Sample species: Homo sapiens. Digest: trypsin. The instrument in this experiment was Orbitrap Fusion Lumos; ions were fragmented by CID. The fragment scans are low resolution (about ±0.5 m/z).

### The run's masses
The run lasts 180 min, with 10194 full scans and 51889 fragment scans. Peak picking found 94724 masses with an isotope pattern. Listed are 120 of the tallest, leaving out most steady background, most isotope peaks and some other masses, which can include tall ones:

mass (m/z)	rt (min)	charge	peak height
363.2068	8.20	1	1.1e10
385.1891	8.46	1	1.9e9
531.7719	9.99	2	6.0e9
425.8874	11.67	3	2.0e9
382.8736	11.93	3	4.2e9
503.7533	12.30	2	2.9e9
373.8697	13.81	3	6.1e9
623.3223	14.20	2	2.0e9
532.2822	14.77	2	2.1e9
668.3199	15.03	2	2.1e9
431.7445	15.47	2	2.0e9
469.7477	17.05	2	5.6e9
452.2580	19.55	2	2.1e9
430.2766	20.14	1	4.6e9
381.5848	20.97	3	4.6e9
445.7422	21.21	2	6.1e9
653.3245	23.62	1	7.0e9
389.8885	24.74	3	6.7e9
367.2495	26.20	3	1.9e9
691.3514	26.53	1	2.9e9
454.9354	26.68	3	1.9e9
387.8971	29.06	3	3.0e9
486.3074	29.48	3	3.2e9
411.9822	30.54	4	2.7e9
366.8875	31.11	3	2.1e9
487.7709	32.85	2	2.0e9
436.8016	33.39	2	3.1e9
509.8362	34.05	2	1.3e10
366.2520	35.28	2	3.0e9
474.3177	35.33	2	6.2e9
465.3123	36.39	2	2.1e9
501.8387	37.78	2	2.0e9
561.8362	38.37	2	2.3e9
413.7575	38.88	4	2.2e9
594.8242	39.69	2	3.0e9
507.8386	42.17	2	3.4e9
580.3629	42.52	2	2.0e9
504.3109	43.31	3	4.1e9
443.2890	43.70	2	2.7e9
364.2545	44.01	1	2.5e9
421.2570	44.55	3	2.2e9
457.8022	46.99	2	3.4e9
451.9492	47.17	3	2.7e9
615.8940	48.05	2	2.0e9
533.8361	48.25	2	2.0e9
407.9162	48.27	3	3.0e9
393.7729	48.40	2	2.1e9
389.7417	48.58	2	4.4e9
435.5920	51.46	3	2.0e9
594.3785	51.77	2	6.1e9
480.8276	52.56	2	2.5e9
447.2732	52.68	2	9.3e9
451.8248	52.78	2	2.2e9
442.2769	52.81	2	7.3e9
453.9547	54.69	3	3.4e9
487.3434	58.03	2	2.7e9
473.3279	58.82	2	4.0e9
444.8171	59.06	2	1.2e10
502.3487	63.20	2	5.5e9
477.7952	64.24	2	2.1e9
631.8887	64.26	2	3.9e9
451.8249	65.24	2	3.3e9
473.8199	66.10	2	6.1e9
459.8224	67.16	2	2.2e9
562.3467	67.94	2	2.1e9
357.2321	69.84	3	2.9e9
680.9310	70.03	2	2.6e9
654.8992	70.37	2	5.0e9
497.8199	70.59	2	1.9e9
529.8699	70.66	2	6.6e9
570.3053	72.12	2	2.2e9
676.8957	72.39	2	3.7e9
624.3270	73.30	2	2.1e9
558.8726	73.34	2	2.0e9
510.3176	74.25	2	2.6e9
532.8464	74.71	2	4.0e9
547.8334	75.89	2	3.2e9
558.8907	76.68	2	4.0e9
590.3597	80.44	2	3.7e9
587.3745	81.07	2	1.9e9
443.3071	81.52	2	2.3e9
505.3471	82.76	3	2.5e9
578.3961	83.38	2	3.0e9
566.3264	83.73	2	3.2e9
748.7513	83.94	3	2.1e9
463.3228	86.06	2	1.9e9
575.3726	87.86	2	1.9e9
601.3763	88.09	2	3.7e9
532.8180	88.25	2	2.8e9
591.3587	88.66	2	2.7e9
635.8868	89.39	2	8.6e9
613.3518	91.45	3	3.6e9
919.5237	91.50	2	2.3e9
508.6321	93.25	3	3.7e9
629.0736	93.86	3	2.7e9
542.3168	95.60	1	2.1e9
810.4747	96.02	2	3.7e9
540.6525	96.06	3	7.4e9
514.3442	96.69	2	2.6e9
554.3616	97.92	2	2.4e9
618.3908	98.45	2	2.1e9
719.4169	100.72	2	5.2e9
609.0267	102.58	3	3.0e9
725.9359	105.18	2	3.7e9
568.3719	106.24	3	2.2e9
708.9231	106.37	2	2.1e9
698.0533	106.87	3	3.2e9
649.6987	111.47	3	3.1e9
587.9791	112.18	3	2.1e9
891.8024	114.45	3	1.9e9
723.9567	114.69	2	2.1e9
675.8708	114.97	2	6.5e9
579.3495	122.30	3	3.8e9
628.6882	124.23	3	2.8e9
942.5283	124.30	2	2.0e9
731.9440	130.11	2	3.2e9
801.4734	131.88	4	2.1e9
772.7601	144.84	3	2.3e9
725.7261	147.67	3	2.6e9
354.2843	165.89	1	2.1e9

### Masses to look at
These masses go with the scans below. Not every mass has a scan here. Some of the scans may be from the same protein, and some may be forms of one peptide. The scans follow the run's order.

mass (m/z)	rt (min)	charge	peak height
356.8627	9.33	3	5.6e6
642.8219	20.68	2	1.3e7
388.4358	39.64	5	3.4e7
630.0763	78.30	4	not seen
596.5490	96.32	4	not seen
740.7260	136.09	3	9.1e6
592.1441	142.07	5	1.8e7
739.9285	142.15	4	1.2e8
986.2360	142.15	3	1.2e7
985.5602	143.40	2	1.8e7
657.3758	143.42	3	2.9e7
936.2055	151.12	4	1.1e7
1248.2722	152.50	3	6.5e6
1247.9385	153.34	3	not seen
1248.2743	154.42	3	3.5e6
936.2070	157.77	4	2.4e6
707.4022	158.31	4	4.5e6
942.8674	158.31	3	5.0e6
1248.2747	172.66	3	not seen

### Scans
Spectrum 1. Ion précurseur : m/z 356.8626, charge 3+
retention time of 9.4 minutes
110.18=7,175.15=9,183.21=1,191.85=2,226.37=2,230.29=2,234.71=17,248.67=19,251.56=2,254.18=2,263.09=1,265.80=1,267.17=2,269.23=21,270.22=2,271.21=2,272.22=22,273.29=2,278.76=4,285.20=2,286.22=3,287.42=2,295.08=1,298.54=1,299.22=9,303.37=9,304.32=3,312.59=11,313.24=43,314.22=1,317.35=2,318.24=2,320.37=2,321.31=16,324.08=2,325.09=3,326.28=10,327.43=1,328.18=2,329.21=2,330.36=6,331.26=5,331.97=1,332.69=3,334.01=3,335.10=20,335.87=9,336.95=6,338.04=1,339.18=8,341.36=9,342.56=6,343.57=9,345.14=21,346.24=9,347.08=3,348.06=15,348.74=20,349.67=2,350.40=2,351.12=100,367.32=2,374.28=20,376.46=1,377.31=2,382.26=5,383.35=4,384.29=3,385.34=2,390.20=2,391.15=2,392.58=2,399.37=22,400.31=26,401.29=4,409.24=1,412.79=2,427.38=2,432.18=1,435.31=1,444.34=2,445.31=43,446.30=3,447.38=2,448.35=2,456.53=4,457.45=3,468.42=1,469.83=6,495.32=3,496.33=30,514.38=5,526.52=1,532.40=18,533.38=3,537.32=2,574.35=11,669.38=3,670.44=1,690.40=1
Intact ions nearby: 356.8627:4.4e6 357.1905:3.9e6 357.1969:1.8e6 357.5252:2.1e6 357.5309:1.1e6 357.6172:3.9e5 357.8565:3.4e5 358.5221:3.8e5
Assignment: (tmt)-GASSHQPR 95%
Matched peaks: 175.15: y1+; 272.22: y2+; 400.31: y3+; 537.32: y4+; 269.23: y4++; 312.59: y5++; 445.31: b3+; 532.40: b4+; 669.38: b5+; 335.10: b5++; 399.37: b6++; 382.26: y3-H2O+; 326.28: b5-H2O++; 330.36: a2+; 351.12: parent-H2O+++; 110.18: H immonium; 401.29: y3+ M+1; 446.30: b3+ M+1; 533.38: b4+ M+1; 670.44: b5+ M+1

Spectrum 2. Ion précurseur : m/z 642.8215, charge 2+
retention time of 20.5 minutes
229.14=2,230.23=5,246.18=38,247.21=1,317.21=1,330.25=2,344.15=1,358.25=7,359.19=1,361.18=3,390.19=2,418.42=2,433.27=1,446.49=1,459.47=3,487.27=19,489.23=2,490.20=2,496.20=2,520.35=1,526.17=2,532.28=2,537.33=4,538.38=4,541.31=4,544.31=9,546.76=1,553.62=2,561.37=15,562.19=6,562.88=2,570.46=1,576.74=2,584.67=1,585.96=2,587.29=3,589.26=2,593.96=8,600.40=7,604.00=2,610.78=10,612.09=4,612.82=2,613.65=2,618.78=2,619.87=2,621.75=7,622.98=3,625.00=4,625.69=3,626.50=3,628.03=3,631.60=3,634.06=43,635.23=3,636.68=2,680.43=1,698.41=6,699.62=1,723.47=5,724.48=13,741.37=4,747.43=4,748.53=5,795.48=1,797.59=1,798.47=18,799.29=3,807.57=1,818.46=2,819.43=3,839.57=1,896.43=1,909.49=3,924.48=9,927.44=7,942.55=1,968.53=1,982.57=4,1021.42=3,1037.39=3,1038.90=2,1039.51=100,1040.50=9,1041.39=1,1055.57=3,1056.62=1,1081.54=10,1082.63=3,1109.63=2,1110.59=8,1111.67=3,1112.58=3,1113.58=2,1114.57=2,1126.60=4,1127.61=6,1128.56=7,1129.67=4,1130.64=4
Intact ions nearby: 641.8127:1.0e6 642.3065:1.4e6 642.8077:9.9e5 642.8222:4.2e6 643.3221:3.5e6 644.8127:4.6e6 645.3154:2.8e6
Assignment: (tmt)-QEGPGPEDAR 99%
Matched peaks: 246.18: y2+; 361.18: y3+; 587.29: y5+; 741.37: y7+; 798.47: y8+; 927.44: y9+; 358.25: b1+; 487.27: b2+; 544.31: b3+; 698.41: b5+; 924.48: b7+; 1039.51: b8+; 1110.59: b9+; 229.14: y2-NH3+; 909.49: y9-H2O+; 1021.42: b8-H2O+; 330.25: a1+; 634.06: parent-H2O++; 359.19: b1+ M+1; 799.29: y8+ M+1; 1040.50: b8+ M+1; 1111.67: b9+ M+1

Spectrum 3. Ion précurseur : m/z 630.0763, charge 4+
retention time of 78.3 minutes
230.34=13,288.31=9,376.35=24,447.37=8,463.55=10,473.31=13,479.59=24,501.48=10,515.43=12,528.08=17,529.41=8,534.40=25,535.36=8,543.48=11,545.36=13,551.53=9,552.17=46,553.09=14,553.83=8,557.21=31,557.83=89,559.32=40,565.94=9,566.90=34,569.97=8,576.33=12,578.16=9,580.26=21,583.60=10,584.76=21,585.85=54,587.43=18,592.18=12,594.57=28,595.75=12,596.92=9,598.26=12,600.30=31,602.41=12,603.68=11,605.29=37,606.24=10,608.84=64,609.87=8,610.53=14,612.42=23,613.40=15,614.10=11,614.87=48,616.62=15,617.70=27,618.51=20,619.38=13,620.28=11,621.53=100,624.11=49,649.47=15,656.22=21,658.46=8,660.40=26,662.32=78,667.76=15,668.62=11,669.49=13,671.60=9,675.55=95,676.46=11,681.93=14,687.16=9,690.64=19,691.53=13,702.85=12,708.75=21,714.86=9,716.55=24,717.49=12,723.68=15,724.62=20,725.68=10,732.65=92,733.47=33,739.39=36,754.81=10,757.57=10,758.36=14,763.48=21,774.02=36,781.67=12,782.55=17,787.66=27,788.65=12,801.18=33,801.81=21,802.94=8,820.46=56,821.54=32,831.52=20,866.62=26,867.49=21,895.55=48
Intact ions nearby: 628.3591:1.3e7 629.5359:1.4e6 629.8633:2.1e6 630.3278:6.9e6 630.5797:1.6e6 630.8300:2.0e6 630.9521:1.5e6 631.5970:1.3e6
Assignment: (tmt)-RIMLFTNEDNPHGNDSAK(tmt) 98%
Matched peaks: 376.35: y1+; 447.37: y2+; 534.40: y3+; 649.47: y4+; 763.48: y5+; 820.46: y6+; 584.76: y9++; 675.55: b9++; 732.65: b10++; 566.90: b12+++; 585.85: b13+++; 662.32: b15+++; 602.41: a3+; 535.36: y3+ M+1; 821.54: y6+ M+1

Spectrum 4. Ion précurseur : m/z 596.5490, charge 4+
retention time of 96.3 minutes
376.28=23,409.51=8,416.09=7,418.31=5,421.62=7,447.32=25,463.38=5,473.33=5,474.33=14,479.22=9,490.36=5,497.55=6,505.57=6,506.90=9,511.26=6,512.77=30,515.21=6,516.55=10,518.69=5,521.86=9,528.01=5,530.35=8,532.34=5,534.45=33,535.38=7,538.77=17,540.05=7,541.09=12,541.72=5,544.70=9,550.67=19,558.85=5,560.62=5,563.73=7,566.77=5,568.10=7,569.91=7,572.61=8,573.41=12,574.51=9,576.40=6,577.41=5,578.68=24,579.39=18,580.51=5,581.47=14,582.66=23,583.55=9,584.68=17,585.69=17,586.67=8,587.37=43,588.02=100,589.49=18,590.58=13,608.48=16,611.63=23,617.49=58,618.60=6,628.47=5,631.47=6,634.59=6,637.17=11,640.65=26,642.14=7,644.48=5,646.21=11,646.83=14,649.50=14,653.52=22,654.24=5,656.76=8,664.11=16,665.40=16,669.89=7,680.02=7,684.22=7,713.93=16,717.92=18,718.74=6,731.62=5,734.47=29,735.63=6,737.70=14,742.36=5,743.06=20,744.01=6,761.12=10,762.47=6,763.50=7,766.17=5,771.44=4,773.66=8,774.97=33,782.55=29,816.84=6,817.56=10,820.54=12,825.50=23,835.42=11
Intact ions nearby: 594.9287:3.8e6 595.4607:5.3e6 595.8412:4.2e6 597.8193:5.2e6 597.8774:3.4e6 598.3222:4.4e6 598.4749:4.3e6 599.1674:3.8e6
Relative to scan 3, the neutral mass is about 134.11 Da lighter. The peaks in common include scan 3's y1+, y2+, y3+ and y5+. Shifted by that mass, divided by the ion's charge: that scan's b9++ to 608.48 (b8++ here), b10++ to 665.40 (b9++ here).
Assignment: (tmt)-IMLFTNEDNPHGNDSAK(tmt) with a sodium ion in place of a proton (+21.982 Da); the site is not settled 90%
Matched peaks: 376.28: y1+; 447.32: y2+; 534.45: y3+; 763.50: y5+; 653.52: y10++; 717.92: y11++; 774.97: y12++; 825.50: y13++; 474.33: b2+; 587.37: b3+; 734.47: b4+; 835.42: b5+; 608.48: b8++; 665.40: b9++; 713.93: b10++; 782.55: b11++; 535.38: y3+ M+1; 735.63: b4+ M+1

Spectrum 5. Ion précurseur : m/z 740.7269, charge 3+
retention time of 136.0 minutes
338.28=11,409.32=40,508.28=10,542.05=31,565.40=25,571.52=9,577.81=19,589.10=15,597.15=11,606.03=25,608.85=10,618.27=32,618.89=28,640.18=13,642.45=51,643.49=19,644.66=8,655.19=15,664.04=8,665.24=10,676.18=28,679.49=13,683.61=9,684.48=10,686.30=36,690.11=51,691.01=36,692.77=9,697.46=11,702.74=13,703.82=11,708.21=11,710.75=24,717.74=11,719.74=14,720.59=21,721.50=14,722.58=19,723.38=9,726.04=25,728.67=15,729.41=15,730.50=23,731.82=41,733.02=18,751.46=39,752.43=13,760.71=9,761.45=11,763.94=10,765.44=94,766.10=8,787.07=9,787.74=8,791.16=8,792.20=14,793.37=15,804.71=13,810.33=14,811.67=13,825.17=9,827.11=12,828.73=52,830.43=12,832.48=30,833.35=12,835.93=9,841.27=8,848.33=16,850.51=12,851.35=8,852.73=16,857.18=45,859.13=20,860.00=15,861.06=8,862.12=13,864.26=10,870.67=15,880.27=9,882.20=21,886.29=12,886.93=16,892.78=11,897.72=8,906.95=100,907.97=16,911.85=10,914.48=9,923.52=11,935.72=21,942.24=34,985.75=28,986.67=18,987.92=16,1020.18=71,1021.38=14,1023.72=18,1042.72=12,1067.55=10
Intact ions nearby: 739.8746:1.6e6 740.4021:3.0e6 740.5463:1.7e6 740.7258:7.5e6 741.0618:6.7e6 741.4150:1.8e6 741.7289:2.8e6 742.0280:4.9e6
Assignment: (tmt)-VVTLVEDPAGC(cam)VWGVAYR 90%
Matched peaks: 338.28: y2+; 409.32: y3+; 508.28: y4+; 565.40: y5+; 751.46: y6+; 850.51: y7+; 1067.55: y9+; 618.27: y11++; 642.45: b4+; 870.67: b6+; 606.03: b10++; 686.30: b11++; 828.73: b13++; 857.18: b14++; 906.95: b15++; 942.24: b16++; 1023.72: b17++; 832.48: y7-H2O+; 643.49: b4+ M+1; 752.43: y6+ M+1; 833.35: y7-H2O+ M+1; 851.35: y7+ M+1

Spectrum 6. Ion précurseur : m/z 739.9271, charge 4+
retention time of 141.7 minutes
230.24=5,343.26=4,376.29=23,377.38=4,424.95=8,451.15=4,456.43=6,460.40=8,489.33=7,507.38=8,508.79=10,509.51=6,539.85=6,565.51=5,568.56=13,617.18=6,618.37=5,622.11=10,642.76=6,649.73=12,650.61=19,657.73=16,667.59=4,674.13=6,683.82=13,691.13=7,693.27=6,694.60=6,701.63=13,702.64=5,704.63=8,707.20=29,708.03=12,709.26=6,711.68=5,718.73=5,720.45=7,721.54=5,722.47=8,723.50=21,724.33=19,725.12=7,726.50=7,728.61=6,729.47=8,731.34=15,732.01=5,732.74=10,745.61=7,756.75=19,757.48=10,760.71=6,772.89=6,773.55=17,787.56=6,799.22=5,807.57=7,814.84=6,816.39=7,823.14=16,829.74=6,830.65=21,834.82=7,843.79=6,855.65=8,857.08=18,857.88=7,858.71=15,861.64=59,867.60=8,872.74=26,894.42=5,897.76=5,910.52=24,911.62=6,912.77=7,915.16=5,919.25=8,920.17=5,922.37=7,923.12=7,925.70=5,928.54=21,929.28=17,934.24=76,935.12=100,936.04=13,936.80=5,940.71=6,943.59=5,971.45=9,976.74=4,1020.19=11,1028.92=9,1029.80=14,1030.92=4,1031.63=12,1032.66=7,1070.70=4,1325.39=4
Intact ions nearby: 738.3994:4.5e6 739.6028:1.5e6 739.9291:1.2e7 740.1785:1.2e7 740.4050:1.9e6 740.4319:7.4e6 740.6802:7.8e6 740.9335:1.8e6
Assignment: (tmt)-IISSDRDLLAVVFYGTEK(tmt)DK(tmt) 99%
Matched peaks: 376.29: y1+; 424.95: y3++; 568.56: y6++; 723.50: y8++; 971.45: y13++; 1028.92: y14++; 343.26: b1+; 456.43: b2+; 745.61: b5+; 508.79: b7++; 622.11: b9++; 657.73: b10++; 707.20: b11++; 756.75: b12++; 861.64: b19+++; 377.38: y1+ M+1

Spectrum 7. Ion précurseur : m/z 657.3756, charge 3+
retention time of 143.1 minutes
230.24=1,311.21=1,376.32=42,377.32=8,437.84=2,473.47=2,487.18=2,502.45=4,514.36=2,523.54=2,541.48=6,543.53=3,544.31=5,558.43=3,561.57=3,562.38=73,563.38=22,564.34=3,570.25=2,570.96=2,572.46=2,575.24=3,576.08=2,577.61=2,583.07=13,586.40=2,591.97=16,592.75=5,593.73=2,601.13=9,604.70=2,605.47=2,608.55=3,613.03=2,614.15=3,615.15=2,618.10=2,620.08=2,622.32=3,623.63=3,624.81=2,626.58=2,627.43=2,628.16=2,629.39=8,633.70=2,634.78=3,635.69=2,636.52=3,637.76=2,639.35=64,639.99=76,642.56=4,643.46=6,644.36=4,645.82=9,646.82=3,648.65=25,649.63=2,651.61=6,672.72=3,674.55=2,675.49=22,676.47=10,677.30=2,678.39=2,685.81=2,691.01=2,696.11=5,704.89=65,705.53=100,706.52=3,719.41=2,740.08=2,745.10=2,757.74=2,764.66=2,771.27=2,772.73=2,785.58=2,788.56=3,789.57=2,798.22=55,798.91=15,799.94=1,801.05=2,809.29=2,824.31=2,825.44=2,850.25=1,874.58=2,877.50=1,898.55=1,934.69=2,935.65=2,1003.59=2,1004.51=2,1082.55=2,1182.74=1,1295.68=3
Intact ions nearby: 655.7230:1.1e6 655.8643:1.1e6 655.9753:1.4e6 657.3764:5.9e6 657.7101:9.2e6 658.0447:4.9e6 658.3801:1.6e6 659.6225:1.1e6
Assignment: (tmt)-QDYQLGFTLIWK(tmt) 99%
Matched peaks: 376.32: y1+; 562.38: y2+; 675.49: y3+; 788.56: y4+; 636.52: b3+; 541.48: b7++; 591.97: b8++; 1295.68: b9+; 648.65: b9++; 704.89: b10++; 798.22: b11++; 544.31: y2-H2O+; 583.07: b8-H2O++; 639.35: b9-H2O++; 696.11: b10-H2O++; 651.61: parent-H2O+++; 377.32: y1+ M+1; 563.38: y2+ M+1; 676.47: y3+ M+1; 789.57: y4+ M+1

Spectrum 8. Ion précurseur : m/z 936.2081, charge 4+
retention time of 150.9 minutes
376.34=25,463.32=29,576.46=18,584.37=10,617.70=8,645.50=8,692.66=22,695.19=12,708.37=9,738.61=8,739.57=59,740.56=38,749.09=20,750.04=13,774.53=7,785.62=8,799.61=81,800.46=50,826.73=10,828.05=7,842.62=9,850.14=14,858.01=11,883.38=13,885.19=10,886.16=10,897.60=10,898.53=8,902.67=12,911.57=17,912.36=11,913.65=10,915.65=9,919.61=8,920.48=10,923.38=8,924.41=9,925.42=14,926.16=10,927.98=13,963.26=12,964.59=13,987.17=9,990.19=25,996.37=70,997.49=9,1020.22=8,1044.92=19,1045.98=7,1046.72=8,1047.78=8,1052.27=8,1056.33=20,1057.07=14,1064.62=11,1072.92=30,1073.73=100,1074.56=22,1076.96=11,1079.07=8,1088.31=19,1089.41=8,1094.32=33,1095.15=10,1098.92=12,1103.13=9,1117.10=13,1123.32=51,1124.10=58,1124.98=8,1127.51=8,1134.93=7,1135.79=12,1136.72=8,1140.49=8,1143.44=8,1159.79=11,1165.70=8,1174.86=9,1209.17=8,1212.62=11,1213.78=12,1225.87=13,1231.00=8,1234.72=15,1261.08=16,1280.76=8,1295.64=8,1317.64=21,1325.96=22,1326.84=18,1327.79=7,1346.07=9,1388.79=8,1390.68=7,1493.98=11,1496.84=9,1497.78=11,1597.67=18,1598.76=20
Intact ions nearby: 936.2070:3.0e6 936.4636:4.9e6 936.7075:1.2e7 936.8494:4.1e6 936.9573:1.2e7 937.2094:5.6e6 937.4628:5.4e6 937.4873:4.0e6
Assignment: (tmt)-AMFESQSEDELTPFDMSIQC(cam)IQSVYISK(tmt) 90%
Matched peaks: 376.34: y1+; 576.46: y3+; 739.57: y4+; 1326.84: y9+; 828.05: y12++; 1123.32: y17++; 708.37: b4+; 923.38: b6+; 1496.84: b11+; 799.61: b12++; 1088.31: b17++; 1079.07: b17-H2O++; 463.32: y2+ or y6++; 1327.79: y9+ M+1

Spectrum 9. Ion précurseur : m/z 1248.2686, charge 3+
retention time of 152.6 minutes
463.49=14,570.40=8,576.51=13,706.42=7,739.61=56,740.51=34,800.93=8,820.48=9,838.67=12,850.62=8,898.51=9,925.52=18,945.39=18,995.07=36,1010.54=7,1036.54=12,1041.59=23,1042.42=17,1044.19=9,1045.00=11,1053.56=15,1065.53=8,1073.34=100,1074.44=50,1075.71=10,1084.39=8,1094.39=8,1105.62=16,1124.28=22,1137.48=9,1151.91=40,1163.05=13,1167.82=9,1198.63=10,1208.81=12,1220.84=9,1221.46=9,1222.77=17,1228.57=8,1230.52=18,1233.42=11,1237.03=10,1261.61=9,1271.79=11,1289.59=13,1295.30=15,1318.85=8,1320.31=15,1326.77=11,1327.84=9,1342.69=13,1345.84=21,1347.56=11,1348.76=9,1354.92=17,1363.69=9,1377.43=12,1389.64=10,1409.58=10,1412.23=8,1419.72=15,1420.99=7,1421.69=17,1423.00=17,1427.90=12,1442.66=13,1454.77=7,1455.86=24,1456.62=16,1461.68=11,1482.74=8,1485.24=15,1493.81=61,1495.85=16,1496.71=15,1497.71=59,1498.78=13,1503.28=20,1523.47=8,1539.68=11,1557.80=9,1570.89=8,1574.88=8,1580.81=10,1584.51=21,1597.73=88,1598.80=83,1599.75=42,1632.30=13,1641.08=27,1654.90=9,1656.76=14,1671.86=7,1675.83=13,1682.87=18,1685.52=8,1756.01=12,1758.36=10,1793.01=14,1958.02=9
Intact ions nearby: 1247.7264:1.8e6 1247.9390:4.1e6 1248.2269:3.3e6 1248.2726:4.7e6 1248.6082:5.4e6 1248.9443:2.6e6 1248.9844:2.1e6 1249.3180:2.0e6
Assignment: (tmt)-AMFESQSEDELTPFDMSIQ(deam)C(cam)IQSVYISK(tmt) 45% / (tmt)-AMFESQ(deam)SEDELTPFDMSIQC(cam)IQSVYISK(tmt) 10% / other 45%
The fragments leave the site open.
Matched peaks, assuming the first: 576.51: y3+; 739.61: y4+; 838.67: y5+; 925.52: y6+; 1053.56: y7+; 1326.77: y9+; 1455.86: y10+; 1073.34: y16++; 1124.28: y17++; 1656.76: y26++; 1010.54: b7+; 570.40: b8++; 1597.73: b12+; 1345.84: b21++; 1409.58: b22++; 1584.51: b25++; 1641.08: b26++; 820.48: y5-H2O+; 1580.81: b12-NH3+; 1493.81: b24-H2O++; 463.49: y2+ or y6++; 740.51: y4+ M+1; 1327.84: y9+ M+1; 1598.80: b12+ M+1

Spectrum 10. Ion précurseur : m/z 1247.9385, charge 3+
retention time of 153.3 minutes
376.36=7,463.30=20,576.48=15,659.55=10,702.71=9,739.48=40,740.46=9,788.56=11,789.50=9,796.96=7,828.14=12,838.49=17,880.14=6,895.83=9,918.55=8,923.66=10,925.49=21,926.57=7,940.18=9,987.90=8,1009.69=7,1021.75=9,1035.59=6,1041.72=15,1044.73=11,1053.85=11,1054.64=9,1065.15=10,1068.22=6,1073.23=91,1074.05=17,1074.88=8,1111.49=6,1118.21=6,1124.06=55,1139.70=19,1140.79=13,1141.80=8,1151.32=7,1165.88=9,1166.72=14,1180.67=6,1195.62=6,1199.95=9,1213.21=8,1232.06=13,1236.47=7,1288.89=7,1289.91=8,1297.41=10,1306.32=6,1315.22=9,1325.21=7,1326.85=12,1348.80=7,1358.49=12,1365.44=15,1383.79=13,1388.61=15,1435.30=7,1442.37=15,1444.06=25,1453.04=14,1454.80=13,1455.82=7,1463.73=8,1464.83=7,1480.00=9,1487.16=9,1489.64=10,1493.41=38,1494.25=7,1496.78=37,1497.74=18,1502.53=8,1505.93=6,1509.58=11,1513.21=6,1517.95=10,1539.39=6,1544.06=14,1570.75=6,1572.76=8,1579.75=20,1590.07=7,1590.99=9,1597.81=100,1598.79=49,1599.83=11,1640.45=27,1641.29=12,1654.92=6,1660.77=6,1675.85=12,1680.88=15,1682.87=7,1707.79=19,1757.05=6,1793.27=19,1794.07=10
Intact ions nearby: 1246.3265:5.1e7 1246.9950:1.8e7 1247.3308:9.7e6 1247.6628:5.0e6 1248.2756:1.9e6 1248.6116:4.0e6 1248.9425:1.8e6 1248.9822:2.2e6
The same neutral mass as scan 8, at another charge, but 2 min later. Recurring here: scan 8's b6+, b11+, y1+, y3+, y4+, y9+ and y12++.
Assignment: (tmt)-AMFESQSEDELTPFDMSIQC(cam)IQSVYISK(tmt) 99%
Matched peaks: 376.36: y1+; 463.30: y2+; 576.48: y3+; 739.48: y4+; 838.49: y5+; 925.49: y6+; 1053.85: y7+; 1166.72: y8+; 1326.85: y9+; 1454.80: y10+; 1654.92: y12+; 828.14: y12++; 1073.23: y16++; 1124.06: y17++; 1517.95: y24++; 923.66: b6+; 1139.70: b8+; 1383.79: b10+; 1496.78: b11+; 1597.81: b12+; 1044.73: b16++; 1288.89: b20++; 1453.04: b23++; 1502.53: b24++; 1640.45: b26++; 1579.75: b12-H2O+; 1493.41: b24-H2O++; 740.46: y4+ M+1; 926.57: y6+ M+1; 1140.79: b8+ M+1; 1455.82: y10+ M+1; 1497.74: b11+ M+1; 1598.79: b12+ M+1

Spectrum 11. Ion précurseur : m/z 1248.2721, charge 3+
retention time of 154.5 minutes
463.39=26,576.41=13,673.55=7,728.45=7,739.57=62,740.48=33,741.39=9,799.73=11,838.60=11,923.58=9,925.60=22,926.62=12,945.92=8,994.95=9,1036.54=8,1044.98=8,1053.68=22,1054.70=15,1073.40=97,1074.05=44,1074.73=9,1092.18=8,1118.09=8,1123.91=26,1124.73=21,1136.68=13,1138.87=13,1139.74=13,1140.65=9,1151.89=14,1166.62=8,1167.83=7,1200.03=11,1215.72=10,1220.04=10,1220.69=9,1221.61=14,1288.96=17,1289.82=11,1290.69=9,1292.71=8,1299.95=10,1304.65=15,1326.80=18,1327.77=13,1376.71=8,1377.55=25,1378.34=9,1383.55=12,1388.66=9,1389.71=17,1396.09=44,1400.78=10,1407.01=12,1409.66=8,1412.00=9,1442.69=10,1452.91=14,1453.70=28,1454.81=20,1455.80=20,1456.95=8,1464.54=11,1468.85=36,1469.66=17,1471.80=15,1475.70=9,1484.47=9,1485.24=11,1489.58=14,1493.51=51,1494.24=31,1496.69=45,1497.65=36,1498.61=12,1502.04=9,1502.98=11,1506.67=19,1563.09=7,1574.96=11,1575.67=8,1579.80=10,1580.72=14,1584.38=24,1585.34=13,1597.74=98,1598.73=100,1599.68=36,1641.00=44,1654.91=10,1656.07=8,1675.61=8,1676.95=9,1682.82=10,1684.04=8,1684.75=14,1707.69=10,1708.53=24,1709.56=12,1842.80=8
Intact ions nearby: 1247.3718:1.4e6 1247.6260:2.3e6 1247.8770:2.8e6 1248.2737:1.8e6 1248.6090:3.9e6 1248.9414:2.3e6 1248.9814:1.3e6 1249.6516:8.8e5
Relative to scan 8, the neutral mass is about 0.99 Da heavier. Shared peaks include scan 8's b6+, b11+, y3+, y4+ and y9+.
Assignment: (tmt)-AMFESQSEDELTPFDMSIQ(deam)C(cam)IQSVYISK(tmt) 55% / (tmt)-AMFESQSEDELTPFDMSIQC(cam)IQ(deam)SVYISK(tmt) 20% / (tmt)-AMFESQ(deam)SEDELTPFDMSIQC(cam)IQSVYISK(tmt) 5% / other 20%
The fragments leave the site open.
Matched peaks, assuming the first: 463.39: y2+; 576.41: y3+; 739.57: y4+; 838.60: y5+; 925.60: y6+; 1053.68: y7+; 1166.62: y8+; 1326.80: y9+; 1455.80: y10+; 728.45: y10++; 1073.40: y16++; 923.58: b6+; 1383.55: b10+; 1496.69: b11+; 1597.74: b12+; 1409.66: b22++; 1502.98: b24++; 1584.38: b25++; 1641.00: b26++; 1036.54: y7-NH3+; 1579.80: b12-H2O+; 1580.72: b12-NH3+; 1200.03: b19-H2O++; 1400.78: b22-H2O++; 740.48: y4+ M+1; 926.62: y6+ M+1; 1054.70: y7+ M+1; 1327.77: y9+ M+1; 1456.95: y10+ M+1; 1497.65: b11+ M+1; 1598.73: b12+ M+1

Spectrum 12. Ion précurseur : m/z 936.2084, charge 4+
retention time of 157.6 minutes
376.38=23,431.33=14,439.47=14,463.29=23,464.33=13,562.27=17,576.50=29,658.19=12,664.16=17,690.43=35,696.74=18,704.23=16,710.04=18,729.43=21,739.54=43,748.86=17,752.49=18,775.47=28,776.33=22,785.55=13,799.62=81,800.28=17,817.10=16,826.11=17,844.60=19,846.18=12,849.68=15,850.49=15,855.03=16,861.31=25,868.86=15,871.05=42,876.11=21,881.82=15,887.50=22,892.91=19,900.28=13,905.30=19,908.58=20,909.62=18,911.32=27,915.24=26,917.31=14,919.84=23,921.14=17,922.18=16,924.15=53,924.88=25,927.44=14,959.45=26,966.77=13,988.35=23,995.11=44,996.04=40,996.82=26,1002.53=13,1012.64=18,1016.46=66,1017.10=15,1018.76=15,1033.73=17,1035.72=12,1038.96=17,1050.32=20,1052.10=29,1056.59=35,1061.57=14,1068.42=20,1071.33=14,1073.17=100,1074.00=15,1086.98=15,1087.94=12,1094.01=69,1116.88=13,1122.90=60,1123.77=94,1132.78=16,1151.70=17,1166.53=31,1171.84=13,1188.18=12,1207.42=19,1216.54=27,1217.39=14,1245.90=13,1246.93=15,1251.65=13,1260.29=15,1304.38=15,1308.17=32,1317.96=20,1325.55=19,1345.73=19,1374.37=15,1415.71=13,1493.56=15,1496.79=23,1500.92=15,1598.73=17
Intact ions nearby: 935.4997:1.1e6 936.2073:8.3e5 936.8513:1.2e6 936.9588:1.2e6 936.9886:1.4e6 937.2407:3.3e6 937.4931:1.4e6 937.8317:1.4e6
Same precursor as scan 8, but 7 min later. The peaks in common include scan 8's b11+, b12++, y1+, y3+, y4+ and y17++.
Assignment: (tmt)-AMFESQSEDELTPFDMSIQC(cam)IQSVYISK(tmt) 90%
Matched peaks: 376.38: y1+; 463.29: y2+; 576.50: y3+; 739.54: y4+; 1166.53: y8+; 664.16: y9++; 1073.17: y16++; 1123.77: y17++; 1496.79: b11+; 799.62: b12++; 908.58: y6-NH3+; 690.43: b4-H2O+; 1035.72: b16-H2O++ or y7-H2O+

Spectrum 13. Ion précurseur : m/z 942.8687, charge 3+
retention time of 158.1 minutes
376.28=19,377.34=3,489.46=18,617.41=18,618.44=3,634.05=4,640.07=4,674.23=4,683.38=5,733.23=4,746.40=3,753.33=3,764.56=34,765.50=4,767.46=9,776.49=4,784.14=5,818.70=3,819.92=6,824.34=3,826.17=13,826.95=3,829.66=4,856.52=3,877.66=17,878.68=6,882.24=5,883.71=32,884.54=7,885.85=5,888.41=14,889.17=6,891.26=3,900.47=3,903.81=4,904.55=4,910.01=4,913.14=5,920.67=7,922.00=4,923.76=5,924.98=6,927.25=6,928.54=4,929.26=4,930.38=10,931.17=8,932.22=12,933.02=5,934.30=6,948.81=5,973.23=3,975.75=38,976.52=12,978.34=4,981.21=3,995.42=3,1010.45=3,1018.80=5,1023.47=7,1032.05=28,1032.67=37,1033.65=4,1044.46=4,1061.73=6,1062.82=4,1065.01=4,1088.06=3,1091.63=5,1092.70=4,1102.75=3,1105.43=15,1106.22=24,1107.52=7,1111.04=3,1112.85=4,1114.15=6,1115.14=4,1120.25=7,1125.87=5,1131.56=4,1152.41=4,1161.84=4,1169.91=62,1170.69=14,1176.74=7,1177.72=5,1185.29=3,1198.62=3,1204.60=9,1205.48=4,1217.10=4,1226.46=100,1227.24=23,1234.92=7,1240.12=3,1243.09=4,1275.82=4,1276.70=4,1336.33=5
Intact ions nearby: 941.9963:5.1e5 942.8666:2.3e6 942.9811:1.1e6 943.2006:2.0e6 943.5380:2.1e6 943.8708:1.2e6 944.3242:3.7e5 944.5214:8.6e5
Assignment: (tmt)-HNAVNATLIDSWVDIAIFQLK(tmt) 99%
Matched peaks: 376.28: y1+; 489.46: y2+; 617.41: y3+; 764.56: y4+; 877.66: y5+; 1061.73: y7+; 1176.74: y8+; 1275.82: y9+; 683.38: b11++; 776.49: b12++; 826.17: b13++; 883.71: b14++; 975.75: b16++; 1105.43: b18++; 1169.91: b19++; 1226.46: b20++; 767.46: b12-H2O++; 1032.05: b17++ or y16++; 377.34: y1+ M+1; 618.44: y3+ M+1; 878.68: y5+ M+1; 1062.82: y7+ M+1; 1177.72: y8+ M+1; 1276.70: y9+ M+1

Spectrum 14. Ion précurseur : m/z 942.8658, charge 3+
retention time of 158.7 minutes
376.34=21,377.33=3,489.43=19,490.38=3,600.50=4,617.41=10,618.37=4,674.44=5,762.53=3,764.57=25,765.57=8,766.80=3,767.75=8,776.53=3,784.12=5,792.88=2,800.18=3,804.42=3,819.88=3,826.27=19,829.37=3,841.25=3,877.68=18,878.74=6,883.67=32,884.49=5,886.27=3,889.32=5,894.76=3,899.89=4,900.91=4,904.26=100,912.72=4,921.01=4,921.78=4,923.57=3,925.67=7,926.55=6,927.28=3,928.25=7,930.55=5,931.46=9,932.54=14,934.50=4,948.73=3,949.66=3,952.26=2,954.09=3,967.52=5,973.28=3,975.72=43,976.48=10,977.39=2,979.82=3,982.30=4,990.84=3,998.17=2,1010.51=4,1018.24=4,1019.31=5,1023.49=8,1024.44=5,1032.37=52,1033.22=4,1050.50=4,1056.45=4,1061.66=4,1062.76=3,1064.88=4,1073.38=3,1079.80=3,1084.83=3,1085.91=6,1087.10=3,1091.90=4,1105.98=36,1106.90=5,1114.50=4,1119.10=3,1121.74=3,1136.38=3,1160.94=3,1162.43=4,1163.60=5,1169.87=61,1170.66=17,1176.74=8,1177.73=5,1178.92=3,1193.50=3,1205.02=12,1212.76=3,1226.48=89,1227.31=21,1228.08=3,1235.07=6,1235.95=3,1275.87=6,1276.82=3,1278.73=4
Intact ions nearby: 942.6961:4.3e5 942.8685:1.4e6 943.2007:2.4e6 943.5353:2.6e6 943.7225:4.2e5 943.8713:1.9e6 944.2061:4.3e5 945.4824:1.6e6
The same precursor as scan 13. The peaks in common include that scan's y1+, y2+, y3+, y4+, y5+, y7+, y8+ and y9+.
Assignment: (tmt)-HNAVNATLIDSWVDIAIFQLK(tmt) 99%
Matched peaks: 376.34: y1+; 489.43: y2+; 617.41: y3+; 764.57: y4+; 877.68: y5+; 948.73: y6+; 1061.66: y7+; 1176.74: y8+; 1275.87: y9+; 1278.73: b10+; 826.27: b13++; 883.67: b14++; 975.72: b16++; 1032.37: b17++; 1105.98: b18++; 1169.87: b19++; 1226.48: b20++; 767.75: b12-H2O++; 377.33: y1+ M+1; 490.38: y2+ M+1; 618.37: y3+ M+1; 878.74: y5+ M+1; 1062.76: y7+ M+1; 1177.73: y8+ M+1; 1276.82: y9+ M+1

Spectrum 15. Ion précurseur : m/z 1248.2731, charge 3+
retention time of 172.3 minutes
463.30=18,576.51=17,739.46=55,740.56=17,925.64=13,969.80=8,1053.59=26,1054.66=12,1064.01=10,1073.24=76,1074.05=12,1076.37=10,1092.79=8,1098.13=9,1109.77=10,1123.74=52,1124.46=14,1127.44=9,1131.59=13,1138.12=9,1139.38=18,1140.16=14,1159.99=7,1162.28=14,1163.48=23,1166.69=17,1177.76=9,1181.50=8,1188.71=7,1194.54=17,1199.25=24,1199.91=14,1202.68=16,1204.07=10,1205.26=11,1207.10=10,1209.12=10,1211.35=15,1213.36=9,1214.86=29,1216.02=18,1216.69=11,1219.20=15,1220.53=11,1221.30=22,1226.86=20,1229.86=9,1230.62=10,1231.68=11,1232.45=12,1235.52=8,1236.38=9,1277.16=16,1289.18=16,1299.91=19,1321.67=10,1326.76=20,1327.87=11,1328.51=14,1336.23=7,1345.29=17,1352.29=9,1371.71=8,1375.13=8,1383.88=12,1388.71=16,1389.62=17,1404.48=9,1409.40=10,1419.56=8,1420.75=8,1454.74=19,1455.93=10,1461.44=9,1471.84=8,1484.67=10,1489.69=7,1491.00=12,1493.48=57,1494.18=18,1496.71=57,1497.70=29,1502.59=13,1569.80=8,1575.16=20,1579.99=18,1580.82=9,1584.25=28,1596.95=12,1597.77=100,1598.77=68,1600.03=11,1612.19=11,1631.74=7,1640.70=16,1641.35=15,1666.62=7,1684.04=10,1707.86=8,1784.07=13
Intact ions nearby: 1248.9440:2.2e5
Assignment: (tmt)-AMFESQ(deam)SEDELTPFDMSIQC(cam)IQSVYISK(tmt) 30% / (tmt)-AMFESQSEDELTPFDMSIQ(deam)C(cam)IQSVYISK(tmt) 25% / (tmt)-AMFESQSEDELTPFDMSIQC(cam)IQSVYISK(tmt) isolated at M+1 20% / other 25%
Matched peaks, assuming the first: 463.30: y2+; 576.51: y3+; 739.46: y4+; 925.64: y6+; 1053.59: y7+; 1166.69: y8+; 1326.76: y9+; 1454.74: y10+; 1073.24: y16++; 1123.74: y17++; 1209.12: b19++; 1289.18: b20++; 1502.59: b24++; 1584.25: b25++; 1640.70: b26++; 1493.48: b24-H2O++; 1631.74: b26-H2O++; 740.56: y4+ M+1; 1054.66: y7+ M+1; 1327.87: y9+ M+1; 1455.93: y10+ M+1

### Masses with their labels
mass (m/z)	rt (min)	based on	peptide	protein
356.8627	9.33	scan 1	(tmt)-GASSHQPR	N4BP1
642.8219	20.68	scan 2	(tmt)-QEGPGPEDAR	ZNF512B
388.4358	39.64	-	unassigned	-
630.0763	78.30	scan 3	(tmt)-RIMLFTNEDNPHGNDSAK(tmt)	XRCC6
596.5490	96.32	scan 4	(tmt)-IMLFTNEDNPHGNDSAK(tmt) and a sodium ion in place of a proton (+21.982 Da), position not fixed by the fragments	XRCC6
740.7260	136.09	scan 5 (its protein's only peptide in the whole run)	(tmt)-VVTLVEDPAGC(cam)VWGVAYR	CHAC2 (rests on one peptide)
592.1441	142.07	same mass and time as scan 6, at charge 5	(tmt)-IISSDRDLLAVVFYGTEK(tmt)DK(tmt)	XRCC6
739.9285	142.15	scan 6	(tmt)-IISSDRDLLAVVFYGTEK(tmt)DK(tmt)	XRCC6
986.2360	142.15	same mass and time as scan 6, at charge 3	(tmt)-IISSDRDLLAVVFYGTEK(tmt)DK(tmt)	XRCC6
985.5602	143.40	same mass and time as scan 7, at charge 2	(tmt)-QDYQLGFTLIWK(tmt)	AIMP2
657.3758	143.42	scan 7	(tmt)-QDYQLGFTLIWK(tmt)	AIMP2
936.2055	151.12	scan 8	(tmt)-AMFESQSEDELTPFDMSIQC(cam)IQSVYISK(tmt)	XRCC6
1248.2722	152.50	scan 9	(tmt)-AMFESQSEDELTPFDMSIQ(deam)C(cam)IQSVYISK(tmt) (only a guess)	XRCC6, if the peptide is right
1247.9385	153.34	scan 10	(tmt)-AMFESQSEDELTPFDMSIQC(cam)IQSVYISK(tmt)	XRCC6
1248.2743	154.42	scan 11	(tmt)-AMFESQSEDELTPFDMSIQ(deam)C(cam)IQSVYISK(tmt) (uncertain)	XRCC6, if the peptide is right
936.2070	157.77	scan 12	(tmt)-AMFESQSEDELTPFDMSIQC(cam)IQSVYISK(tmt)	XRCC6
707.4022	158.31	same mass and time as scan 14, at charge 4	(tmt)-HNAVNATLIDSWVDIAIFQLK(tmt)	AIMP2
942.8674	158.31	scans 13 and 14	(tmt)-HNAVNATLIDSWVDIAIFQLK(tmt)	AIMP2
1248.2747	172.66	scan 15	(tmt)-AMFESQ(deam)SEDELTPFDMSIQC(cam)IQSVYISK(tmt) (only a guess)	XRCC6, if the peptide is right

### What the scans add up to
- Scans 3, 4, 6, 8, 10 and 12: 4 peptides of X-ray repair cross-complementing protein 6 (XRCC6, P12956). These scans cover residues 47-94 and 165-182 of its 609 residues. Scans 9, 11 and 15 may belong here too.
- Scans 7, 13 and 14: 2 peptides of Aminoacyl tRNA synthase complex-interacting multifunctional protein 2 (AIMP2, Q13155). These scans cover residues 179-190 and 225-245 of its 320 residues.